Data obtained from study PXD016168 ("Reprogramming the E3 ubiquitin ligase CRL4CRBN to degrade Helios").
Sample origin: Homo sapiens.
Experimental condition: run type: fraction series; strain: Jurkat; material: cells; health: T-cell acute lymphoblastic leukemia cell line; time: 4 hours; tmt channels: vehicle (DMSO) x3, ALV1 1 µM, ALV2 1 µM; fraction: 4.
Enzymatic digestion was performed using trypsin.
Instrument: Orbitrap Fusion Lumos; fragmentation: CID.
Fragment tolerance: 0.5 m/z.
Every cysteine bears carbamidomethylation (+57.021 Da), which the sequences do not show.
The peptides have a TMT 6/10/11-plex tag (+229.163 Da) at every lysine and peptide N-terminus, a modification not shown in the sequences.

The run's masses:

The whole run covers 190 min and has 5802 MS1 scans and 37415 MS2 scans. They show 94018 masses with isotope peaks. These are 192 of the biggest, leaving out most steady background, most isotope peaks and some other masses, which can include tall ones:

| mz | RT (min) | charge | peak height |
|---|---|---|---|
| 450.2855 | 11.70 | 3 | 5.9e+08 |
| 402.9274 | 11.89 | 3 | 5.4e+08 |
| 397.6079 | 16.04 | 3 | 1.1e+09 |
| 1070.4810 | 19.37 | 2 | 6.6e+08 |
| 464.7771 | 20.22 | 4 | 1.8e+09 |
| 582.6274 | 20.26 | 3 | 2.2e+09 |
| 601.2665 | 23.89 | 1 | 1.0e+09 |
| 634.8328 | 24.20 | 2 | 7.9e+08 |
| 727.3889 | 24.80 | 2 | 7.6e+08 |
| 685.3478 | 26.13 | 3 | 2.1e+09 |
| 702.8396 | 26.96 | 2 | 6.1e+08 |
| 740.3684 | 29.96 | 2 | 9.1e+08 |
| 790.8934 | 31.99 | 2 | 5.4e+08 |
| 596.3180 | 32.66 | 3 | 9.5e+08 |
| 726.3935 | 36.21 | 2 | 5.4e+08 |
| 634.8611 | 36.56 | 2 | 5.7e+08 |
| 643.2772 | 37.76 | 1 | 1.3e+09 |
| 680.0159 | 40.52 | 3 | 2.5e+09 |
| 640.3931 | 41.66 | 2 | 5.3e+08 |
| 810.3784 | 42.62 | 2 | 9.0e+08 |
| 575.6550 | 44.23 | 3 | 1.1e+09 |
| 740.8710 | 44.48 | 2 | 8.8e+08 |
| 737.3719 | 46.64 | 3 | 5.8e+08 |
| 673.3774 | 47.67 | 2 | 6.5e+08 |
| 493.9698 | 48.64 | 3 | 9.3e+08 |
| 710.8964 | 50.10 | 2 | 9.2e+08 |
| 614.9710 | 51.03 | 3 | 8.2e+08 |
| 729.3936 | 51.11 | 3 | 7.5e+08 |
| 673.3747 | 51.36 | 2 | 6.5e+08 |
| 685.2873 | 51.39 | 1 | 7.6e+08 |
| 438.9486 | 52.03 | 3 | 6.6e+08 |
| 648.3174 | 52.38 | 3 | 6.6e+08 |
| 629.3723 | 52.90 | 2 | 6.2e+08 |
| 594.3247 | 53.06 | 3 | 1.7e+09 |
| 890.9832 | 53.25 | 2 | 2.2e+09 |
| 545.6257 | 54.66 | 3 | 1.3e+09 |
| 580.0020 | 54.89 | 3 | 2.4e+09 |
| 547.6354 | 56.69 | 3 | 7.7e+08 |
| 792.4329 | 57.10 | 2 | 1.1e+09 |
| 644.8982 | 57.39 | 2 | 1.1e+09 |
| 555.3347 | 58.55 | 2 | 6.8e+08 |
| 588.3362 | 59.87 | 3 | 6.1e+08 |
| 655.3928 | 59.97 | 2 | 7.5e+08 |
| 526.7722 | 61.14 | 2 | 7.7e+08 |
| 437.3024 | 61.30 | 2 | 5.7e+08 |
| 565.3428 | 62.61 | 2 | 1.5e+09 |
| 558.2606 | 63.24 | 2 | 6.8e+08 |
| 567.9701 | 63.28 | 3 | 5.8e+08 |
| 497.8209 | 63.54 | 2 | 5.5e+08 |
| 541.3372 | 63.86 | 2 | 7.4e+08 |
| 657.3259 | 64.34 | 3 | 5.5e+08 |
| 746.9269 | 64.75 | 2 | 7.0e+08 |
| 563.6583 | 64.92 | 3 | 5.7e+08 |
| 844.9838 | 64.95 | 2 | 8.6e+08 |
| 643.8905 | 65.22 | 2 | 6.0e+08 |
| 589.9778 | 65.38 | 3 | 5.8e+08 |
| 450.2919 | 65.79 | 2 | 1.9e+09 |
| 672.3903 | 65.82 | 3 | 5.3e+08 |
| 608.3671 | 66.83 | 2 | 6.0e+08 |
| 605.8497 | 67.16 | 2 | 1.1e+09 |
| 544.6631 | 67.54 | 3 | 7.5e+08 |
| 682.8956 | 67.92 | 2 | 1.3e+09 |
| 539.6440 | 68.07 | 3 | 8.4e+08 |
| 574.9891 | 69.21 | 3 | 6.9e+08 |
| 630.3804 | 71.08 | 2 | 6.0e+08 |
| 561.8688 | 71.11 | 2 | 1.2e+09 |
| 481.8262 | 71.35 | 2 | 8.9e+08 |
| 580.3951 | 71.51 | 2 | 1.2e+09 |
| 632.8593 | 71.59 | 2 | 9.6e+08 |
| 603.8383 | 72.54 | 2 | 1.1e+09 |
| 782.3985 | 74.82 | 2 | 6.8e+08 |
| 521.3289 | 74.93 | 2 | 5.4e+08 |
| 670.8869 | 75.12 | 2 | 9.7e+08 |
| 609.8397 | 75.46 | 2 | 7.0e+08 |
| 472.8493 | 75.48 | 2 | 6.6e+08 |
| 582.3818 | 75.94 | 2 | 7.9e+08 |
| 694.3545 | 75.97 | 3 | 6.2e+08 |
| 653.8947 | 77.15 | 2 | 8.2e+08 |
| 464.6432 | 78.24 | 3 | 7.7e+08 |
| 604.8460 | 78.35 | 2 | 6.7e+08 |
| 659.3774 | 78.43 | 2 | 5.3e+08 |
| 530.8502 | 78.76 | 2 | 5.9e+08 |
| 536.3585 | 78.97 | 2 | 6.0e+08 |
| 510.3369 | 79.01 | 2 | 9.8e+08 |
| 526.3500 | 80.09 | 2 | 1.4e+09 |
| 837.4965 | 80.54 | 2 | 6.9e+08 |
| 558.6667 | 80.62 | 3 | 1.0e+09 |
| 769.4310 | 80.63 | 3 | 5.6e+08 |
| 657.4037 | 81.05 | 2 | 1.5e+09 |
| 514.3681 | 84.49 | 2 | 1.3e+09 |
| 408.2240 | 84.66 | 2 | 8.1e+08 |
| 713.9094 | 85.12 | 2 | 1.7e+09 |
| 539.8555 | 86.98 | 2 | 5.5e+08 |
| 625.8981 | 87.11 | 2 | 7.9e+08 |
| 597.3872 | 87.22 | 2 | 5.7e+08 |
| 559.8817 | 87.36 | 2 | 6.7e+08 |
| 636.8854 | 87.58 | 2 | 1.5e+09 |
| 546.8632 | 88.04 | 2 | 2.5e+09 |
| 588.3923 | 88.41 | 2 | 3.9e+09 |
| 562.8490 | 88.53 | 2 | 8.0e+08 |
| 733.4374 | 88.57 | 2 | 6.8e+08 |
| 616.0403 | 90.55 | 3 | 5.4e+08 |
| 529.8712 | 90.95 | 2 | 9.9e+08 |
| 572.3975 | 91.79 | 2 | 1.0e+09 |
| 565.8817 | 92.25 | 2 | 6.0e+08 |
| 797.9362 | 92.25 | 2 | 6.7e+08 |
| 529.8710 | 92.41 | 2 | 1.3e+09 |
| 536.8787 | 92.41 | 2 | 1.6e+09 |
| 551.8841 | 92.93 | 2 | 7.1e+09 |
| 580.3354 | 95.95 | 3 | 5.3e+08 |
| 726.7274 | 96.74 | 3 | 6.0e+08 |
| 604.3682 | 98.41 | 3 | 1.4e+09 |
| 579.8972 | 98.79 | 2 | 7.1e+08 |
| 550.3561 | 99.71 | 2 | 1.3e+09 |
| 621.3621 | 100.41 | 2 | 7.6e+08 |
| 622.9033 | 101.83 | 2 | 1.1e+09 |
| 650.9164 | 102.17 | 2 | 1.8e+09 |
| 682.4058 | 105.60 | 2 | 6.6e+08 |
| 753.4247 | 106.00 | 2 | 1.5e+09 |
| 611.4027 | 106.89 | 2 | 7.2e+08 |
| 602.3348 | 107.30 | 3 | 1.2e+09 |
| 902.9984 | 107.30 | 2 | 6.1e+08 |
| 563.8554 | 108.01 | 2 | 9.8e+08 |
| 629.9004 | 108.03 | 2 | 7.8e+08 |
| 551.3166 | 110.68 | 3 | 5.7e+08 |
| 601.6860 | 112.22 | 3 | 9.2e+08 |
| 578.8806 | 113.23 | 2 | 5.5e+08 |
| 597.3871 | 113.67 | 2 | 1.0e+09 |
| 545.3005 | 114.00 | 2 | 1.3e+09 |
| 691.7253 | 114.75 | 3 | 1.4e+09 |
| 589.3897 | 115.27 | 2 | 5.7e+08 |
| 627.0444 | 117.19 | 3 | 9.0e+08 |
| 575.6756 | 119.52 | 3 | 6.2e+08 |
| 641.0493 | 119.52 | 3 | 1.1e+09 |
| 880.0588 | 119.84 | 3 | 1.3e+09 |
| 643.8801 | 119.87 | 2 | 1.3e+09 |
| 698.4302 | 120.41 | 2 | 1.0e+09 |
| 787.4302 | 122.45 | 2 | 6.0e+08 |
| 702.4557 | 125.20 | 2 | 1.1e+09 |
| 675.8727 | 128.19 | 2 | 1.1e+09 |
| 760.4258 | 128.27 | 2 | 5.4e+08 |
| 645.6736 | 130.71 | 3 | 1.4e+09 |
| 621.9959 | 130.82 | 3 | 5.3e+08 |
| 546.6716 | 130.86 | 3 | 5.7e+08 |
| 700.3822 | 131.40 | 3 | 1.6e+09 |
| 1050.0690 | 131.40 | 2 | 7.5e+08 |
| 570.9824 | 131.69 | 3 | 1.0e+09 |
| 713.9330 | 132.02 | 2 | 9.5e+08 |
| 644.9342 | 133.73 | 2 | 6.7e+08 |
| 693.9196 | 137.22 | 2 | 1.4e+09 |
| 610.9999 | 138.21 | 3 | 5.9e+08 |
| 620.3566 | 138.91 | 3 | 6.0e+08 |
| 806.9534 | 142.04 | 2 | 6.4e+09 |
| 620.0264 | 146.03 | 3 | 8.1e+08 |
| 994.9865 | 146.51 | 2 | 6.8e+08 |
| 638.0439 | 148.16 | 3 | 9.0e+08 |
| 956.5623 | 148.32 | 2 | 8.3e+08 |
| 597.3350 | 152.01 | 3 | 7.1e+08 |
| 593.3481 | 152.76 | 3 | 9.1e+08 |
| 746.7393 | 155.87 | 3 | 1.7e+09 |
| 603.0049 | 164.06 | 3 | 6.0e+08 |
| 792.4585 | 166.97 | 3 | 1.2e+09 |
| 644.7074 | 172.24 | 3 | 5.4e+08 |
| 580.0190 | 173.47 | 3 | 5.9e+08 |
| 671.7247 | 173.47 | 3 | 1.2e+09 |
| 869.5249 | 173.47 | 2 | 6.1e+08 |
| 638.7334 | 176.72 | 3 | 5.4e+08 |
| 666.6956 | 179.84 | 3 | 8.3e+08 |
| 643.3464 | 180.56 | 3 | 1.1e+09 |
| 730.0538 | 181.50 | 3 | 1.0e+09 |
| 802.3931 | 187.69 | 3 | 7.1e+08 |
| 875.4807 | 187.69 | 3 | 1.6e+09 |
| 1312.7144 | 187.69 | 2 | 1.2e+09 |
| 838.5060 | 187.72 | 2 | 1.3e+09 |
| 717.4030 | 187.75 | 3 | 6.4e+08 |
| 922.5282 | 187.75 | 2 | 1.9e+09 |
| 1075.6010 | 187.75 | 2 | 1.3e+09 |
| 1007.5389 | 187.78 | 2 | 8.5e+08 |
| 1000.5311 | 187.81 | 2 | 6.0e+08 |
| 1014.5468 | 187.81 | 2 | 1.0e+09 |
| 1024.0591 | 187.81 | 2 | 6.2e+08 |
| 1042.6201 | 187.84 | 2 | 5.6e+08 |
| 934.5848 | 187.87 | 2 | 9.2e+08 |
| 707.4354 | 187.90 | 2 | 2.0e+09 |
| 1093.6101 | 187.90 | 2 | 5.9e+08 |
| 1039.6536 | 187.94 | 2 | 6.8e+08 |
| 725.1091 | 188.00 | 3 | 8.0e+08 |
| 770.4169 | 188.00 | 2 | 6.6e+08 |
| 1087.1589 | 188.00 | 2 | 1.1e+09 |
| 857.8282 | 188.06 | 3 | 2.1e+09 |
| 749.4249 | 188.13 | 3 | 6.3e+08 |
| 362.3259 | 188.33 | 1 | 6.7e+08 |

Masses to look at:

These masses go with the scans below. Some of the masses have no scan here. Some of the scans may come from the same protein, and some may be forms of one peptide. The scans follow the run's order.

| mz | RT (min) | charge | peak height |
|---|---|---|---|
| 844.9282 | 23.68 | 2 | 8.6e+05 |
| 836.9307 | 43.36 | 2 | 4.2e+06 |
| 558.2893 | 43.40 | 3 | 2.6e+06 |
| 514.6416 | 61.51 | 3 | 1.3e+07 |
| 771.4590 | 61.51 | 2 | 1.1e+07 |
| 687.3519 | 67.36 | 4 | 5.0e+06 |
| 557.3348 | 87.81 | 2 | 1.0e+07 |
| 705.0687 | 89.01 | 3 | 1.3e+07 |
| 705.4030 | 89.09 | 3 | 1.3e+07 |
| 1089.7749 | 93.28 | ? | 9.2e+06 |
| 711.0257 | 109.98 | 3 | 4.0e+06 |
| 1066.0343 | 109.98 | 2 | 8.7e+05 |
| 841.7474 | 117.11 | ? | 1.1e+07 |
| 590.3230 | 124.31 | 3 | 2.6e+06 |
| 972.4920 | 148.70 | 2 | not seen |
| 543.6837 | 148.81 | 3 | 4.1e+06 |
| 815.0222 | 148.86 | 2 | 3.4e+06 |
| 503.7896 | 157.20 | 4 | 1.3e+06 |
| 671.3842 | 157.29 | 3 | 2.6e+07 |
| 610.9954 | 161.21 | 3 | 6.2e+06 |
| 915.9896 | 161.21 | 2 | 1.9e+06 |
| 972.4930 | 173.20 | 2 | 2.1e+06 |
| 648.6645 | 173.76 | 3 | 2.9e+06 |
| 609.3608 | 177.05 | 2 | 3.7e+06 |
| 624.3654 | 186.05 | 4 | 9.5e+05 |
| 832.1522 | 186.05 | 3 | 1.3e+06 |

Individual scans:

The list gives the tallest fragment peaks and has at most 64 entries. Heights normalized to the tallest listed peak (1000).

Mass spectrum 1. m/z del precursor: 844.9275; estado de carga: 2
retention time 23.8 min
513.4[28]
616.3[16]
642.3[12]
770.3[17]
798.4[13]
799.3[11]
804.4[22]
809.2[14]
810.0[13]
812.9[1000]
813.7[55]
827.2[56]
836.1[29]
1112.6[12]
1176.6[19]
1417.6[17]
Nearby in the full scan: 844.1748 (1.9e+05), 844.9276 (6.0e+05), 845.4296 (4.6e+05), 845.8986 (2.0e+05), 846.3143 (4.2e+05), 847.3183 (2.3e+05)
Annotated peaks:
513.4 y4
642.3 y5
616.3 b3
1176.6 b8
1417.6 b10
836.1 precursor-18^2+
Ranking:
1. EQEM[+15.9949]QGVELQPR (confidence 90%)
From: Pericentrin (PCNT, O95613)

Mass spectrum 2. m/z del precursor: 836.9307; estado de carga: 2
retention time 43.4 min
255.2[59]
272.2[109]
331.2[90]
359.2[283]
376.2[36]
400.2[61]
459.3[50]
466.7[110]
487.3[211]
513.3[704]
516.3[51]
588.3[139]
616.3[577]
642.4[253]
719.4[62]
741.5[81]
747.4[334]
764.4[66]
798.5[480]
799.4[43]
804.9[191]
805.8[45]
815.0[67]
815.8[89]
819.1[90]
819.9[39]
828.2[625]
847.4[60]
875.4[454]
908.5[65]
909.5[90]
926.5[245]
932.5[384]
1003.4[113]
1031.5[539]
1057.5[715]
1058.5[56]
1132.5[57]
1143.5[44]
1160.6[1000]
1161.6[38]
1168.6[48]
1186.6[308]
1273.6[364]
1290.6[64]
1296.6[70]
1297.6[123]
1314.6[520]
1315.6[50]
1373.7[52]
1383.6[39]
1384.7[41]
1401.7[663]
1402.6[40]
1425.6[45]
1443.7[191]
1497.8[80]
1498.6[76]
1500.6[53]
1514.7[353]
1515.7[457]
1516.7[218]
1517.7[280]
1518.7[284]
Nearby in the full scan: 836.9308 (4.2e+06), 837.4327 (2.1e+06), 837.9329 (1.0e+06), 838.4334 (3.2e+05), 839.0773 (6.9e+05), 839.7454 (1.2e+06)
Compared with scan 1, the neutral mass is about 15.99 Da lighter. The peaks in common include that scan's b3, y4 and y5. Shifted by that mass: scan 1's b8 to 1160.6, b10 to 1401.7.
Annotated peaks:
272.2 y2
400.2 y3
513.3 y4
642.4 y5
741.5 y6
798.5 y7
926.5 y8
1057.5 y9
1186.6 y10
1314.6 y11
359.2 b1
487.3 b2
616.3 b3
747.4 b4
875.4 b5
932.5 b6
1031.5 b7
1160.6 b8
1273.6 b9
1401.7 b10
255.2 y2-17
908.5 y8-18
909.5 y8-17
1168.6 y10-18
1296.6 y11-18
1297.6 y11-17
1143.5 b8-17
1383.6 b10-18
1384.7 b10-17
331.2 a1
459.3 a2
588.3 a3
719.4 a4
847.4 a5
1003.4 a7
1132.5 a8
1373.7 a10
828.2 precursor-18^2+
799.4 y7 13C
1058.5 y9 13C
1161.6 b8 13C
1315.6 y11 13C
1402.6 b10 13C
Ranking:
1. EQEMQGVELQPR (confidence 99%)
From: Pericentrin (PCNT, O95613)

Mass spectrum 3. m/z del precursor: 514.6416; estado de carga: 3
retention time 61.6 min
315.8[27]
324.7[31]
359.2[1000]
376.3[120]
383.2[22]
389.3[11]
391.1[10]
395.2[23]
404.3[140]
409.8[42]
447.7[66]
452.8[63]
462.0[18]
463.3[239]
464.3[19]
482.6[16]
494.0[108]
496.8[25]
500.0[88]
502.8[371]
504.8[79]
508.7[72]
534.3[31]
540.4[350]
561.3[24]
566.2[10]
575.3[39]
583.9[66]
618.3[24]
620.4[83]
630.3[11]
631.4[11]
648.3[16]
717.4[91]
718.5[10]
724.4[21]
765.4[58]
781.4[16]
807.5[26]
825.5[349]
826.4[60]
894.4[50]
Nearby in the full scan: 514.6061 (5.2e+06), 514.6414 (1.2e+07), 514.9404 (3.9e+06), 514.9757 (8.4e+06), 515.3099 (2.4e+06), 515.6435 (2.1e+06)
Annotated peaks:
376.3 y1
620.4 y3
717.4 y4
409.8 y5^2+
724.4 b5
825.5 b6
534.3 b3-18
807.5 b6-18
404.3 b6-18^2+
452.8 b7-18^2+
359.2 y4^2+ or y1-17
718.5 y4 13C
826.4 b6 13C
Ranking:
1. QPPATTPPFK (confidence 90%)
From: E3 ubiquitin-protein ligase RNF213 (RNF213, Q63HN8)

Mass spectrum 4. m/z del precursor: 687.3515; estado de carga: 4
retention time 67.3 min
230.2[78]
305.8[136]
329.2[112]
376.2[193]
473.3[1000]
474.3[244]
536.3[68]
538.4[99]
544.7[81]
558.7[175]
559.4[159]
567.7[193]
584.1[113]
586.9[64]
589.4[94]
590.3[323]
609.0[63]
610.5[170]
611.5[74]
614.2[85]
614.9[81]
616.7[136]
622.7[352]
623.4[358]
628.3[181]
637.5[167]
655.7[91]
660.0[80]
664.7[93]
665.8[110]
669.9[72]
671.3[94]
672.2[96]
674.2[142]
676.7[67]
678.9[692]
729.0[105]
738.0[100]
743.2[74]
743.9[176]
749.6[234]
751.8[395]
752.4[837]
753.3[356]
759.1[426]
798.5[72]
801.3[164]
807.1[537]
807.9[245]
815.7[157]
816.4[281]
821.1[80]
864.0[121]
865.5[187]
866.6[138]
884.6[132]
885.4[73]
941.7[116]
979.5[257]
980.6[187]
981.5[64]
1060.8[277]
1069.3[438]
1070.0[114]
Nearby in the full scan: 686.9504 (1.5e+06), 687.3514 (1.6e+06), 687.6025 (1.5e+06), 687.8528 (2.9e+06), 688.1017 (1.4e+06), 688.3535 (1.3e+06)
Annotated peaks:
376.2 y1
473.3 y2
610.5 y3
305.8 y3^2+
536.3 y6^2+
586.9 y7^2+
637.5 y8^2+
751.8 y10^2+
884.6 y12^2+
590.3 y12^3+
941.7 y13^2+
329.2 b1
589.4 b3
865.5 b5
979.5 b6
558.7 b7^2+
622.7 b8^2+
1069.3 b15^2+
759.1 b16^3+
807.1 y17^3+ or y11-18^2+
474.3 y2 13C
611.5 y3 13C
980.6 b6 13C
Ranking:
1. VPYYINHQTQTTCWDHPK (confidence 99%)
From: Utrophin (UTRN, P46939)

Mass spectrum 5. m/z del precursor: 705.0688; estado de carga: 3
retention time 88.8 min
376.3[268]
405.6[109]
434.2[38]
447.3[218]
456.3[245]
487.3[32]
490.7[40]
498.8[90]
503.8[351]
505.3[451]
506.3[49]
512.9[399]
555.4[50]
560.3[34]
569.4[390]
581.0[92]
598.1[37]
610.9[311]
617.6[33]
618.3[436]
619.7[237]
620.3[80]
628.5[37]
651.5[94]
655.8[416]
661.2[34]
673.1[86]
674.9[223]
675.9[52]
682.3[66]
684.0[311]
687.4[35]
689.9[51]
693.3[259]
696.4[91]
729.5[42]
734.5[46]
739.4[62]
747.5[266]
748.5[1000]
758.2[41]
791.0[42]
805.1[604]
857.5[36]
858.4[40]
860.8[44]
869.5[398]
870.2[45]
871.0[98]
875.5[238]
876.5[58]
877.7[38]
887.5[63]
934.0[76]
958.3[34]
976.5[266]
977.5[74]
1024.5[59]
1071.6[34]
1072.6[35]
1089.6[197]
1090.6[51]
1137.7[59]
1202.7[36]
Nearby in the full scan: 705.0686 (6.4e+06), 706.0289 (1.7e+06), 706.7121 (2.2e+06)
Annotated peaks:
376.3 y1
505.3 y2
618.3 y3
747.5 y4
875.5 y5
976.5 y6
1089.6 y7
1202.7 y8
682.3 b4
405.6 b5^2+
456.3 b6^2+
1024.5 b7
512.9 b7^2+
1137.7 b8
569.4 b8^2+
619.7 b9^2+
684.0 b10^2+
748.5 b11^2+
805.1 b12^2+
869.5 b13^2+
487.3 y2-18
729.5 y4-18
857.5 y5-18
858.4 y5-17
1071.6 y7-18
1072.6 y7-17
503.8 b7-18^2+
560.3 b8-18^2+
610.9 b9-18^2+
674.9 b10-18^2+
739.4 b11-18^2+
506.3 y2 13C
876.5 y5 13C
977.5 y6 13C
1090.6 y7 13C
Ranking:
1. DSLHQTILTQELEK (confidence 99%)
From: Pericentrin (PCNT, O95613)

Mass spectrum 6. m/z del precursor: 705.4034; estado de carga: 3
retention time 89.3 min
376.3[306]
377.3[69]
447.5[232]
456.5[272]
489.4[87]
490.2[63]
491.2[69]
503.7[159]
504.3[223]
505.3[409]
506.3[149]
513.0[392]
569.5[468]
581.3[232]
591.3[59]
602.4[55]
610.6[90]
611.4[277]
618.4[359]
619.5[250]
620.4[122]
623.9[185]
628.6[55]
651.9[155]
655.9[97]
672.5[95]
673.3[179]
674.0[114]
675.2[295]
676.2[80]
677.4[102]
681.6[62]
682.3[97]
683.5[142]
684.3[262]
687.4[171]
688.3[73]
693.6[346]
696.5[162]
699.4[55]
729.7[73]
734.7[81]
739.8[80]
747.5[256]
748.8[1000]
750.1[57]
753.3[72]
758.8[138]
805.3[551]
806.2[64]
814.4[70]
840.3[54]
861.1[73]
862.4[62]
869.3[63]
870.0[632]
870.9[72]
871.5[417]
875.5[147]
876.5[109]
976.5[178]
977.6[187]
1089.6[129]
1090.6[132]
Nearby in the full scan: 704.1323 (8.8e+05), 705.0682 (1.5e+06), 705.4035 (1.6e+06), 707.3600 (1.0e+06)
Annotated peaks:
376.3 y1
505.3 y2
618.4 y3
747.5 y4
875.5 y5
976.5 y6
1089.6 y7
682.3 b4
456.5 b6^2+
513.0 b7^2+
569.5 b8^2+
684.3 b10^2+
748.8 b11^2+
805.3 b12^2+
377.3 y1 13C
506.3 y2 13C
Ranking:
1. DSLHQTILTQELEK with an M+1 precursor (confidence 95%)
From: Pericentrin (PCNT, O95613)

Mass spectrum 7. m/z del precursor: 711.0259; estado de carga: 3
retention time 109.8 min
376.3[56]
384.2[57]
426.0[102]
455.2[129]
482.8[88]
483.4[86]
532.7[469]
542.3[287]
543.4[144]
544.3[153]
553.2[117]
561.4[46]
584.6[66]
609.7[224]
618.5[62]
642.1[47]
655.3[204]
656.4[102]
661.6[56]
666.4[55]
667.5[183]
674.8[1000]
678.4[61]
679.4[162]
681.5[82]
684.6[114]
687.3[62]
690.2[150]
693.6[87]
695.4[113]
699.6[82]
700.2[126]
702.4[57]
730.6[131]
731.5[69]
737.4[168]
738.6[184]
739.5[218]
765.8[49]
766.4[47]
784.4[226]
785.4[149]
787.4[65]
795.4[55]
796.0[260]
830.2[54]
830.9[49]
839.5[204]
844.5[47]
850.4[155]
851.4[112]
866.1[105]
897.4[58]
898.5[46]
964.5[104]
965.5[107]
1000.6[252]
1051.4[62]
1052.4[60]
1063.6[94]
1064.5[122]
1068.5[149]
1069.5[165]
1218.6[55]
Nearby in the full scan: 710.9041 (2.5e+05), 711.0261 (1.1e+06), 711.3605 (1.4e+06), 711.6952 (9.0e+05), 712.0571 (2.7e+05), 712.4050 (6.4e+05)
Annotated peaks:
384.2 y3
455.2 y4
542.3 y5
655.3 y6
784.4 y7
897.4 y8
1068.5 y10
584.6 y11^2+
737.4 b4
850.4 b5
964.5 b6
1063.6 b7
532.7 b7^2+
674.8 b10^2+
766.4 y7-18
656.4 y6 13C
785.4 y7 13C
Ranking:
1. DYTQINVGNLELSANHN (confidence 99%)
From: Probable ATP-dependent RNA helicase DDX17 (DDX17, Q92841)

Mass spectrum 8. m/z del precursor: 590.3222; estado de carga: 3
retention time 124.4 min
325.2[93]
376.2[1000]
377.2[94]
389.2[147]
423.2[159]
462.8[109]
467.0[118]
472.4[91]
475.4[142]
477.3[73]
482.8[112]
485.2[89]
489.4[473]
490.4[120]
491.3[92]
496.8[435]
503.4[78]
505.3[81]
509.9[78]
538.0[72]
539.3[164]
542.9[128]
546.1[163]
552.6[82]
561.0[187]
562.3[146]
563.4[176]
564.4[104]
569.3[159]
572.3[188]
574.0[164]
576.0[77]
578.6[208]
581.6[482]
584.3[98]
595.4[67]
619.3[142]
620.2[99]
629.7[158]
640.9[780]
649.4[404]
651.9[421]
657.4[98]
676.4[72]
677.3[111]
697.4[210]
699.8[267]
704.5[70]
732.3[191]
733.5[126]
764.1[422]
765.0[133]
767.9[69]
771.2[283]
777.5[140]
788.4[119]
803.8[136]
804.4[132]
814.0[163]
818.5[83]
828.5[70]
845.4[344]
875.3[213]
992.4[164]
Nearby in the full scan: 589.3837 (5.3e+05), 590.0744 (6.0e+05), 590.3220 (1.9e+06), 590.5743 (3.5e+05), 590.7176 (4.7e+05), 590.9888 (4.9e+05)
Annotated peaks:
376.2 y1
489.4 y2
649.4 y3
325.2 y3^2+
777.5 y4
389.2 y4^2+
462.8 y5^2+
657.4 b4
788.4 b5
845.4 b6
423.2 b6^2+
992.4 b7
496.8 b7^2+
561.0 b8^2+
640.9 b9^2+
697.4 b10^2+
828.5 b6-17
584.3 precursor-18^3+
377.2 y1 13C
490.4 y2 13C
Ranking:
1. IAENMGFQCLK (confidence 99%)
From: Ribitol-5-phosphate transferase FKTN (FKTN, O75072)

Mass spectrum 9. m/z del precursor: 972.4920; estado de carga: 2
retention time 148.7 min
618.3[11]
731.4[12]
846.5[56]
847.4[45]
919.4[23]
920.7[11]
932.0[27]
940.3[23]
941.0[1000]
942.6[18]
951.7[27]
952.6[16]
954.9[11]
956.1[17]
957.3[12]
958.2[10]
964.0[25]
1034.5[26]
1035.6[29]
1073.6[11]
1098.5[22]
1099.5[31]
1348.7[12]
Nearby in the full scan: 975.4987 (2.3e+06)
Annotated peaks:
1098.5 y9
731.4 b4
846.5 b5
1034.5 b7
919.4 a6
Ranking:
1. EQMLDTSSLLQFM[+15.9949]R (confidence 90%)
From: E3 ubiquitin-protein ligase RNF213 (RNF213, Q63HN8)

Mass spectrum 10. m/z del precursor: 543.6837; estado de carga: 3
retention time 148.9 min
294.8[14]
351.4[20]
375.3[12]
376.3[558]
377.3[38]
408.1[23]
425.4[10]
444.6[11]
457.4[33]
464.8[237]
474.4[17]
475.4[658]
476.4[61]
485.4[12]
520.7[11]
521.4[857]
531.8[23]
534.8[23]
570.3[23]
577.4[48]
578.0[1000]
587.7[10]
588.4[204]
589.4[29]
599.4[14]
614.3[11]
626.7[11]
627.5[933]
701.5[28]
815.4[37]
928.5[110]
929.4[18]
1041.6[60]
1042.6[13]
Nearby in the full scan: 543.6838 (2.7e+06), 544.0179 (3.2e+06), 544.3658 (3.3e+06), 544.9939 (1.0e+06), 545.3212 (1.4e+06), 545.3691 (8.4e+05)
Annotated peaks:
376.3 y1
475.4 y2
588.4 y3
701.5 y4
599.4 b3
815.4 b5
928.5 b6
464.8 b6^2+
1041.6 b7
521.4 b7^2+
578.0 b8^2+
627.5 b9^2+
457.4 y2-18
377.3 y1 13C
476.4 y2 13C
589.4 y3 13C
929.4 b6 13C
1042.6 b7 13C
Ranking:
1. QLQSELLLVK (confidence 99%)
From: Pericentrin (PCNT, O95613)

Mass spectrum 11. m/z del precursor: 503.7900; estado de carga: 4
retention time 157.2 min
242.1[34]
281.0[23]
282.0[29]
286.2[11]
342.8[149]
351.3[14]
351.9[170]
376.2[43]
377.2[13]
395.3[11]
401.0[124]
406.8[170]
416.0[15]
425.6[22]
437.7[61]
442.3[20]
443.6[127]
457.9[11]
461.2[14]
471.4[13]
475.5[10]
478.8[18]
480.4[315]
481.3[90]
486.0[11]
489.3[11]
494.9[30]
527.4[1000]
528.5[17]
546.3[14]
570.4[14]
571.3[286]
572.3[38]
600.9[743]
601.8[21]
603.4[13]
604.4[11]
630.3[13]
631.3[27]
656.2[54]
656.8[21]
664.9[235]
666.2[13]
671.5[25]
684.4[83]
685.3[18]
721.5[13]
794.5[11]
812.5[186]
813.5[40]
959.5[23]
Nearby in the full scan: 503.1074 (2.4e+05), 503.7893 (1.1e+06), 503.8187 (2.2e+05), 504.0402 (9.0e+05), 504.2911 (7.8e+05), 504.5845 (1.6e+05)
Annotated peaks:
376.2 y1
527.4 y7^2+
351.9 y7^3+
600.9 y8^2+
401.0 y8^3+
664.9 y9^2+
571.3 b3
684.4 b4
342.8 b4^2+
812.5 b5
406.8 b5^2+
959.5 b6
480.4 b6^2+
443.6 y9^3+ or y5^2+
377.2 y1 13C
572.3 b3 13C
685.3 b4 13C
813.5 b5 13C
Ranking:
1. LVEIQFPAEHGWK (confidence 99%)
From: E3 ubiquitin-protein ligase RNF213 (RNF213, Q63HN8)

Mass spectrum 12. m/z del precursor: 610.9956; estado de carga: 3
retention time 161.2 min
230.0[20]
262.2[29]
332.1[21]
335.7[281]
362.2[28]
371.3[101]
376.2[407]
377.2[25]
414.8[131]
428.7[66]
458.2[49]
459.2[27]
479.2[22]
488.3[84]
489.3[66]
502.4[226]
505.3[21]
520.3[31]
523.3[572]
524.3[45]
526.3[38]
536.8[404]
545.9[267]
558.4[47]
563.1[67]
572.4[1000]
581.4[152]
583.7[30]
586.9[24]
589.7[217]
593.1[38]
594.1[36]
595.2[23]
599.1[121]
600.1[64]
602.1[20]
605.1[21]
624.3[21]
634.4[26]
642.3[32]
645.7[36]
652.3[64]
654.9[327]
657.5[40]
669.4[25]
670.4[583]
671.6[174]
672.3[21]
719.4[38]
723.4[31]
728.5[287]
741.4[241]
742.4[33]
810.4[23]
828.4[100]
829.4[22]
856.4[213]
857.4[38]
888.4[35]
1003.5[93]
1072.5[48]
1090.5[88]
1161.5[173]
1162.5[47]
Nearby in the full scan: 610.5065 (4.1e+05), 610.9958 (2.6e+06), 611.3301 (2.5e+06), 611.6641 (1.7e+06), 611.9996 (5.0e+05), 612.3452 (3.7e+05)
Annotated peaks:
376.2 y1
523.3 y2
262.2 y2^2+
670.4 y3
335.7 y3^2+
828.4 y5
414.8 y5^2+
488.3 y6^2+
458.2 b2
642.3 b4
856.4 b6
428.7 b6^2+
1003.5 b7
502.4 b7^2+
1161.5 b9
581.4 b9^2+
654.9 b10^2+
728.5 b11^2+
505.3 y2-18
652.3 y3-18
810.4 y5-18
624.3 b4-18
572.4 b9-18^2+
371.3 y4^2+ or b5^2+
536.8 b8-18^2+ or y7-18^2+
545.9 y7^2+ or b8^2+
741.4 y4 or b5
1090.5 y7 or b8
377.2 y1 13C
524.3 y2 13C
829.4 y5 13C
857.4 b6 13C
1162.5 b9 13C
Ranking:
1. LDPSVDFSAFM[+15.9949]K (confidence 99%)
From: E3 ubiquitin-protein ligase RNF213 (RNF213, Q63HN8)

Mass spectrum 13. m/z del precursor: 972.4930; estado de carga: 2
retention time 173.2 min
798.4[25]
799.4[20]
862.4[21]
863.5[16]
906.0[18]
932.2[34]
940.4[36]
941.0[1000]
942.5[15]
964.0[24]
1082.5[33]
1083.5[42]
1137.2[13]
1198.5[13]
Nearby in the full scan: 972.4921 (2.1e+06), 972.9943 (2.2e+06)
Annotated peaks:
1082.5 y9
862.4 b5
Ranking:
1. EQM[+15.9949]LDTSSLLQFMR (confidence 60%)
From: E3 ubiquitin-protein ligase RNF213 (RNF213, Q63HN8), if the peptide is right

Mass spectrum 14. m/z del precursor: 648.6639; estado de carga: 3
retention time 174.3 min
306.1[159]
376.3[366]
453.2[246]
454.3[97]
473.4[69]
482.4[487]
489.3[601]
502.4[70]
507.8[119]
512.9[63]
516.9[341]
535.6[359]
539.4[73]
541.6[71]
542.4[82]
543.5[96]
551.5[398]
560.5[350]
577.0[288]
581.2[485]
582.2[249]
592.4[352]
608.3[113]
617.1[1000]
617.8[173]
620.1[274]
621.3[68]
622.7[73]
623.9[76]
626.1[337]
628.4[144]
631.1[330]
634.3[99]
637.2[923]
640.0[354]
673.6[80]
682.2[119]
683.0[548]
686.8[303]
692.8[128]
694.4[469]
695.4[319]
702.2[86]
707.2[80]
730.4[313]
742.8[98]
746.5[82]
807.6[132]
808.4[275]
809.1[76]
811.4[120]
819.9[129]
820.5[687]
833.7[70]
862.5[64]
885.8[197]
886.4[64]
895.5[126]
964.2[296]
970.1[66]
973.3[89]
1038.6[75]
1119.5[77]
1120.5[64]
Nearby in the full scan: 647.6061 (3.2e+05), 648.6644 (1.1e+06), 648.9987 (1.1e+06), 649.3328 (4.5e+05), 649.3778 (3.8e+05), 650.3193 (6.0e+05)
Annotated peaks:
306.1 y2
453.2 y3
581.2 y4
694.4 y5
807.6 y6
541.6 y9^2+
634.3 b3
862.5 b5
626.1 b9^2+
682.2 b10^2+
746.5 b11^2+
819.9 b12^2+
885.8 b13^2+
516.9 b7-18^2+
1119.5 b8-18
560.5 b8-18^2+
673.6 b10-18^2+
454.3 y3 13C
582.2 y4 13C
Ranking:
1. EQM[+15.9949]LDTSSLLQFMR (confidence 99%)
From: E3 ubiquitin-protein ligase RNF213 (RNF213, Q63HN8)

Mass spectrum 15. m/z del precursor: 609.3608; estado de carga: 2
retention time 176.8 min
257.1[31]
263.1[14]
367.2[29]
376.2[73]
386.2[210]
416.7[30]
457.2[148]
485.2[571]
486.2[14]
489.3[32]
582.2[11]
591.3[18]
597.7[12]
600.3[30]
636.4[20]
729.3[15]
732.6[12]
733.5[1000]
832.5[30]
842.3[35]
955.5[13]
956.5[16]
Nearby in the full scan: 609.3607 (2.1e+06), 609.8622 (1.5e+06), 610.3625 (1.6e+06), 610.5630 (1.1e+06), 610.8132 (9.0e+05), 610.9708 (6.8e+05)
Annotated peaks: none
Ranking: unidentified

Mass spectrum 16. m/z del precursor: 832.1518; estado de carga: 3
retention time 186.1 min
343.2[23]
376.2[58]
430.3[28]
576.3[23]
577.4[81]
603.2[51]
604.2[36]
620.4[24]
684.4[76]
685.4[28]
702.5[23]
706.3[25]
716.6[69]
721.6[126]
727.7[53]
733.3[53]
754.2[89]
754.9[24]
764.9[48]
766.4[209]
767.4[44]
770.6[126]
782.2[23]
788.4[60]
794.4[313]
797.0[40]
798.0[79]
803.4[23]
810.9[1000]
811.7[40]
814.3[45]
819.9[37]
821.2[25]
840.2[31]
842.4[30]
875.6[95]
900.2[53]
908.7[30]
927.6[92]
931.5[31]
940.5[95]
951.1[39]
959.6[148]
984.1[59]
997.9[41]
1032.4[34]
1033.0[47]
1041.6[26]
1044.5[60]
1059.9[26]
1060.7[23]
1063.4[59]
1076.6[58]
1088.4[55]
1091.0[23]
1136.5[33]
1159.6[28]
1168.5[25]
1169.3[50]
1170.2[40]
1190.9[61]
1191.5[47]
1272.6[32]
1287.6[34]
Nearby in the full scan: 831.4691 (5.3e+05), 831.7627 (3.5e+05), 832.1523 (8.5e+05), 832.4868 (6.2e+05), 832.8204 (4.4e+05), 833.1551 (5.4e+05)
Annotated peaks:
376.2 y1
733.3 y4
798.0 y9^2+
959.6 y12^2+
1033.0 y13^2+
1076.6 y14^2+
343.2 b1
430.3 b2
577.4 b3
900.2 b6
1063.4 b7
Ranking:
1. ISFPPEYPFKPPM[+15.9949]IK (confidence 90%)
From: Ubiquitin/ISG15-conjugating enzyme E2 L6 (UBE2L6, O14933)

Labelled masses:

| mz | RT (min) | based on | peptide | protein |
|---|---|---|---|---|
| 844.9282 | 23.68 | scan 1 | EQEM[+15.9949]QGVELQPR | PCNT |
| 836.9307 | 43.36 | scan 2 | EQEMQGVELQPR | PCNT |
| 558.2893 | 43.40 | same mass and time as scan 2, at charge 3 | EQEMQGVELQPR | PCNT |
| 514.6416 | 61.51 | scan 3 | QPPATTPPFK | RNF213 |
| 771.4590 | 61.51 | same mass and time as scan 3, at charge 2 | QPPATTPPFK | RNF213 |
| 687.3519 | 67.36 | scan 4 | VPYYINHQTQTTCWDHPK | UTRN |
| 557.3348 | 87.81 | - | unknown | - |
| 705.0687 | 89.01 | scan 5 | DSLHQTILTQELEK | PCNT |
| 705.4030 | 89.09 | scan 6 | DSLHQTILTQELEK with an M+1 precursor | PCNT |
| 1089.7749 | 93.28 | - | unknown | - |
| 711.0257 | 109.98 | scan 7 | DYTQINVGNLELSANHN | DDX17 |
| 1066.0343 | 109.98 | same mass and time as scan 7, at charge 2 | DYTQINVGNLELSANHN | DDX17 |
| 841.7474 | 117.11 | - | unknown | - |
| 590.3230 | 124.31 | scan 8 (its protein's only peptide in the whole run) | IAENMGFQCLK | FKTN (rests on one peptide) |
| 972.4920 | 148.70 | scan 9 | EQMLDTSSLLQFM[+15.9949]R | RNF213 |
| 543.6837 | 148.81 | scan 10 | QLQSELLLVK | PCNT |
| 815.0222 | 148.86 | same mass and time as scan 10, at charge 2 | QLQSELLLVK | PCNT |
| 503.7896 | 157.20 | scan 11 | LVEIQFPAEHGWK | RNF213 |
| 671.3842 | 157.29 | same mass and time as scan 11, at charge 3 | LVEIQFPAEHGWK | RNF213 |
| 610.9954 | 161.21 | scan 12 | LDPSVDFSAFM[+15.9949]K | RNF213 |
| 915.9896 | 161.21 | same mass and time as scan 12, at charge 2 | LDPSVDFSAFM[+15.9949]K | RNF213 |
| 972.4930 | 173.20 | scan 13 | EQM[+15.9949]LDTSSLLQFMR (uncertain) | RNF213, if the peptide is right |
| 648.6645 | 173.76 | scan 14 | EQM[+15.9949]LDTSSLLQFMR | RNF213 |
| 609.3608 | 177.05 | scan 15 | unknown | - |
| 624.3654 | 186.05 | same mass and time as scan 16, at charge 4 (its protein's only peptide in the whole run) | ISFPPEYPFKPPM[+15.9949]IK | UBE2L6 (rests on one peptide) |
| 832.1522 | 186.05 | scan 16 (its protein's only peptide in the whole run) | ISFPPEYPFKPPM[+15.9949]IK | UBE2L6 (rests on one peptide) |

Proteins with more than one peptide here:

- Scans 1, 2, 5, 6 and 10: 3 peptides of Pericentrin (PCNT, O95613). These scans cover residues 1005-1018, 2029-2038 and 2464-2475 of its 3336 residues.
- Scans 3, 9, 11, 12 and 14: 4 peptides of E3 ubiquitin-protein ligase RNF213 (RNF213, Q63HN8). These scans cover residues 298-307, 732-745, 942-954 and 1479-1490 of its 5207 residues. Scan 13 may belong here too.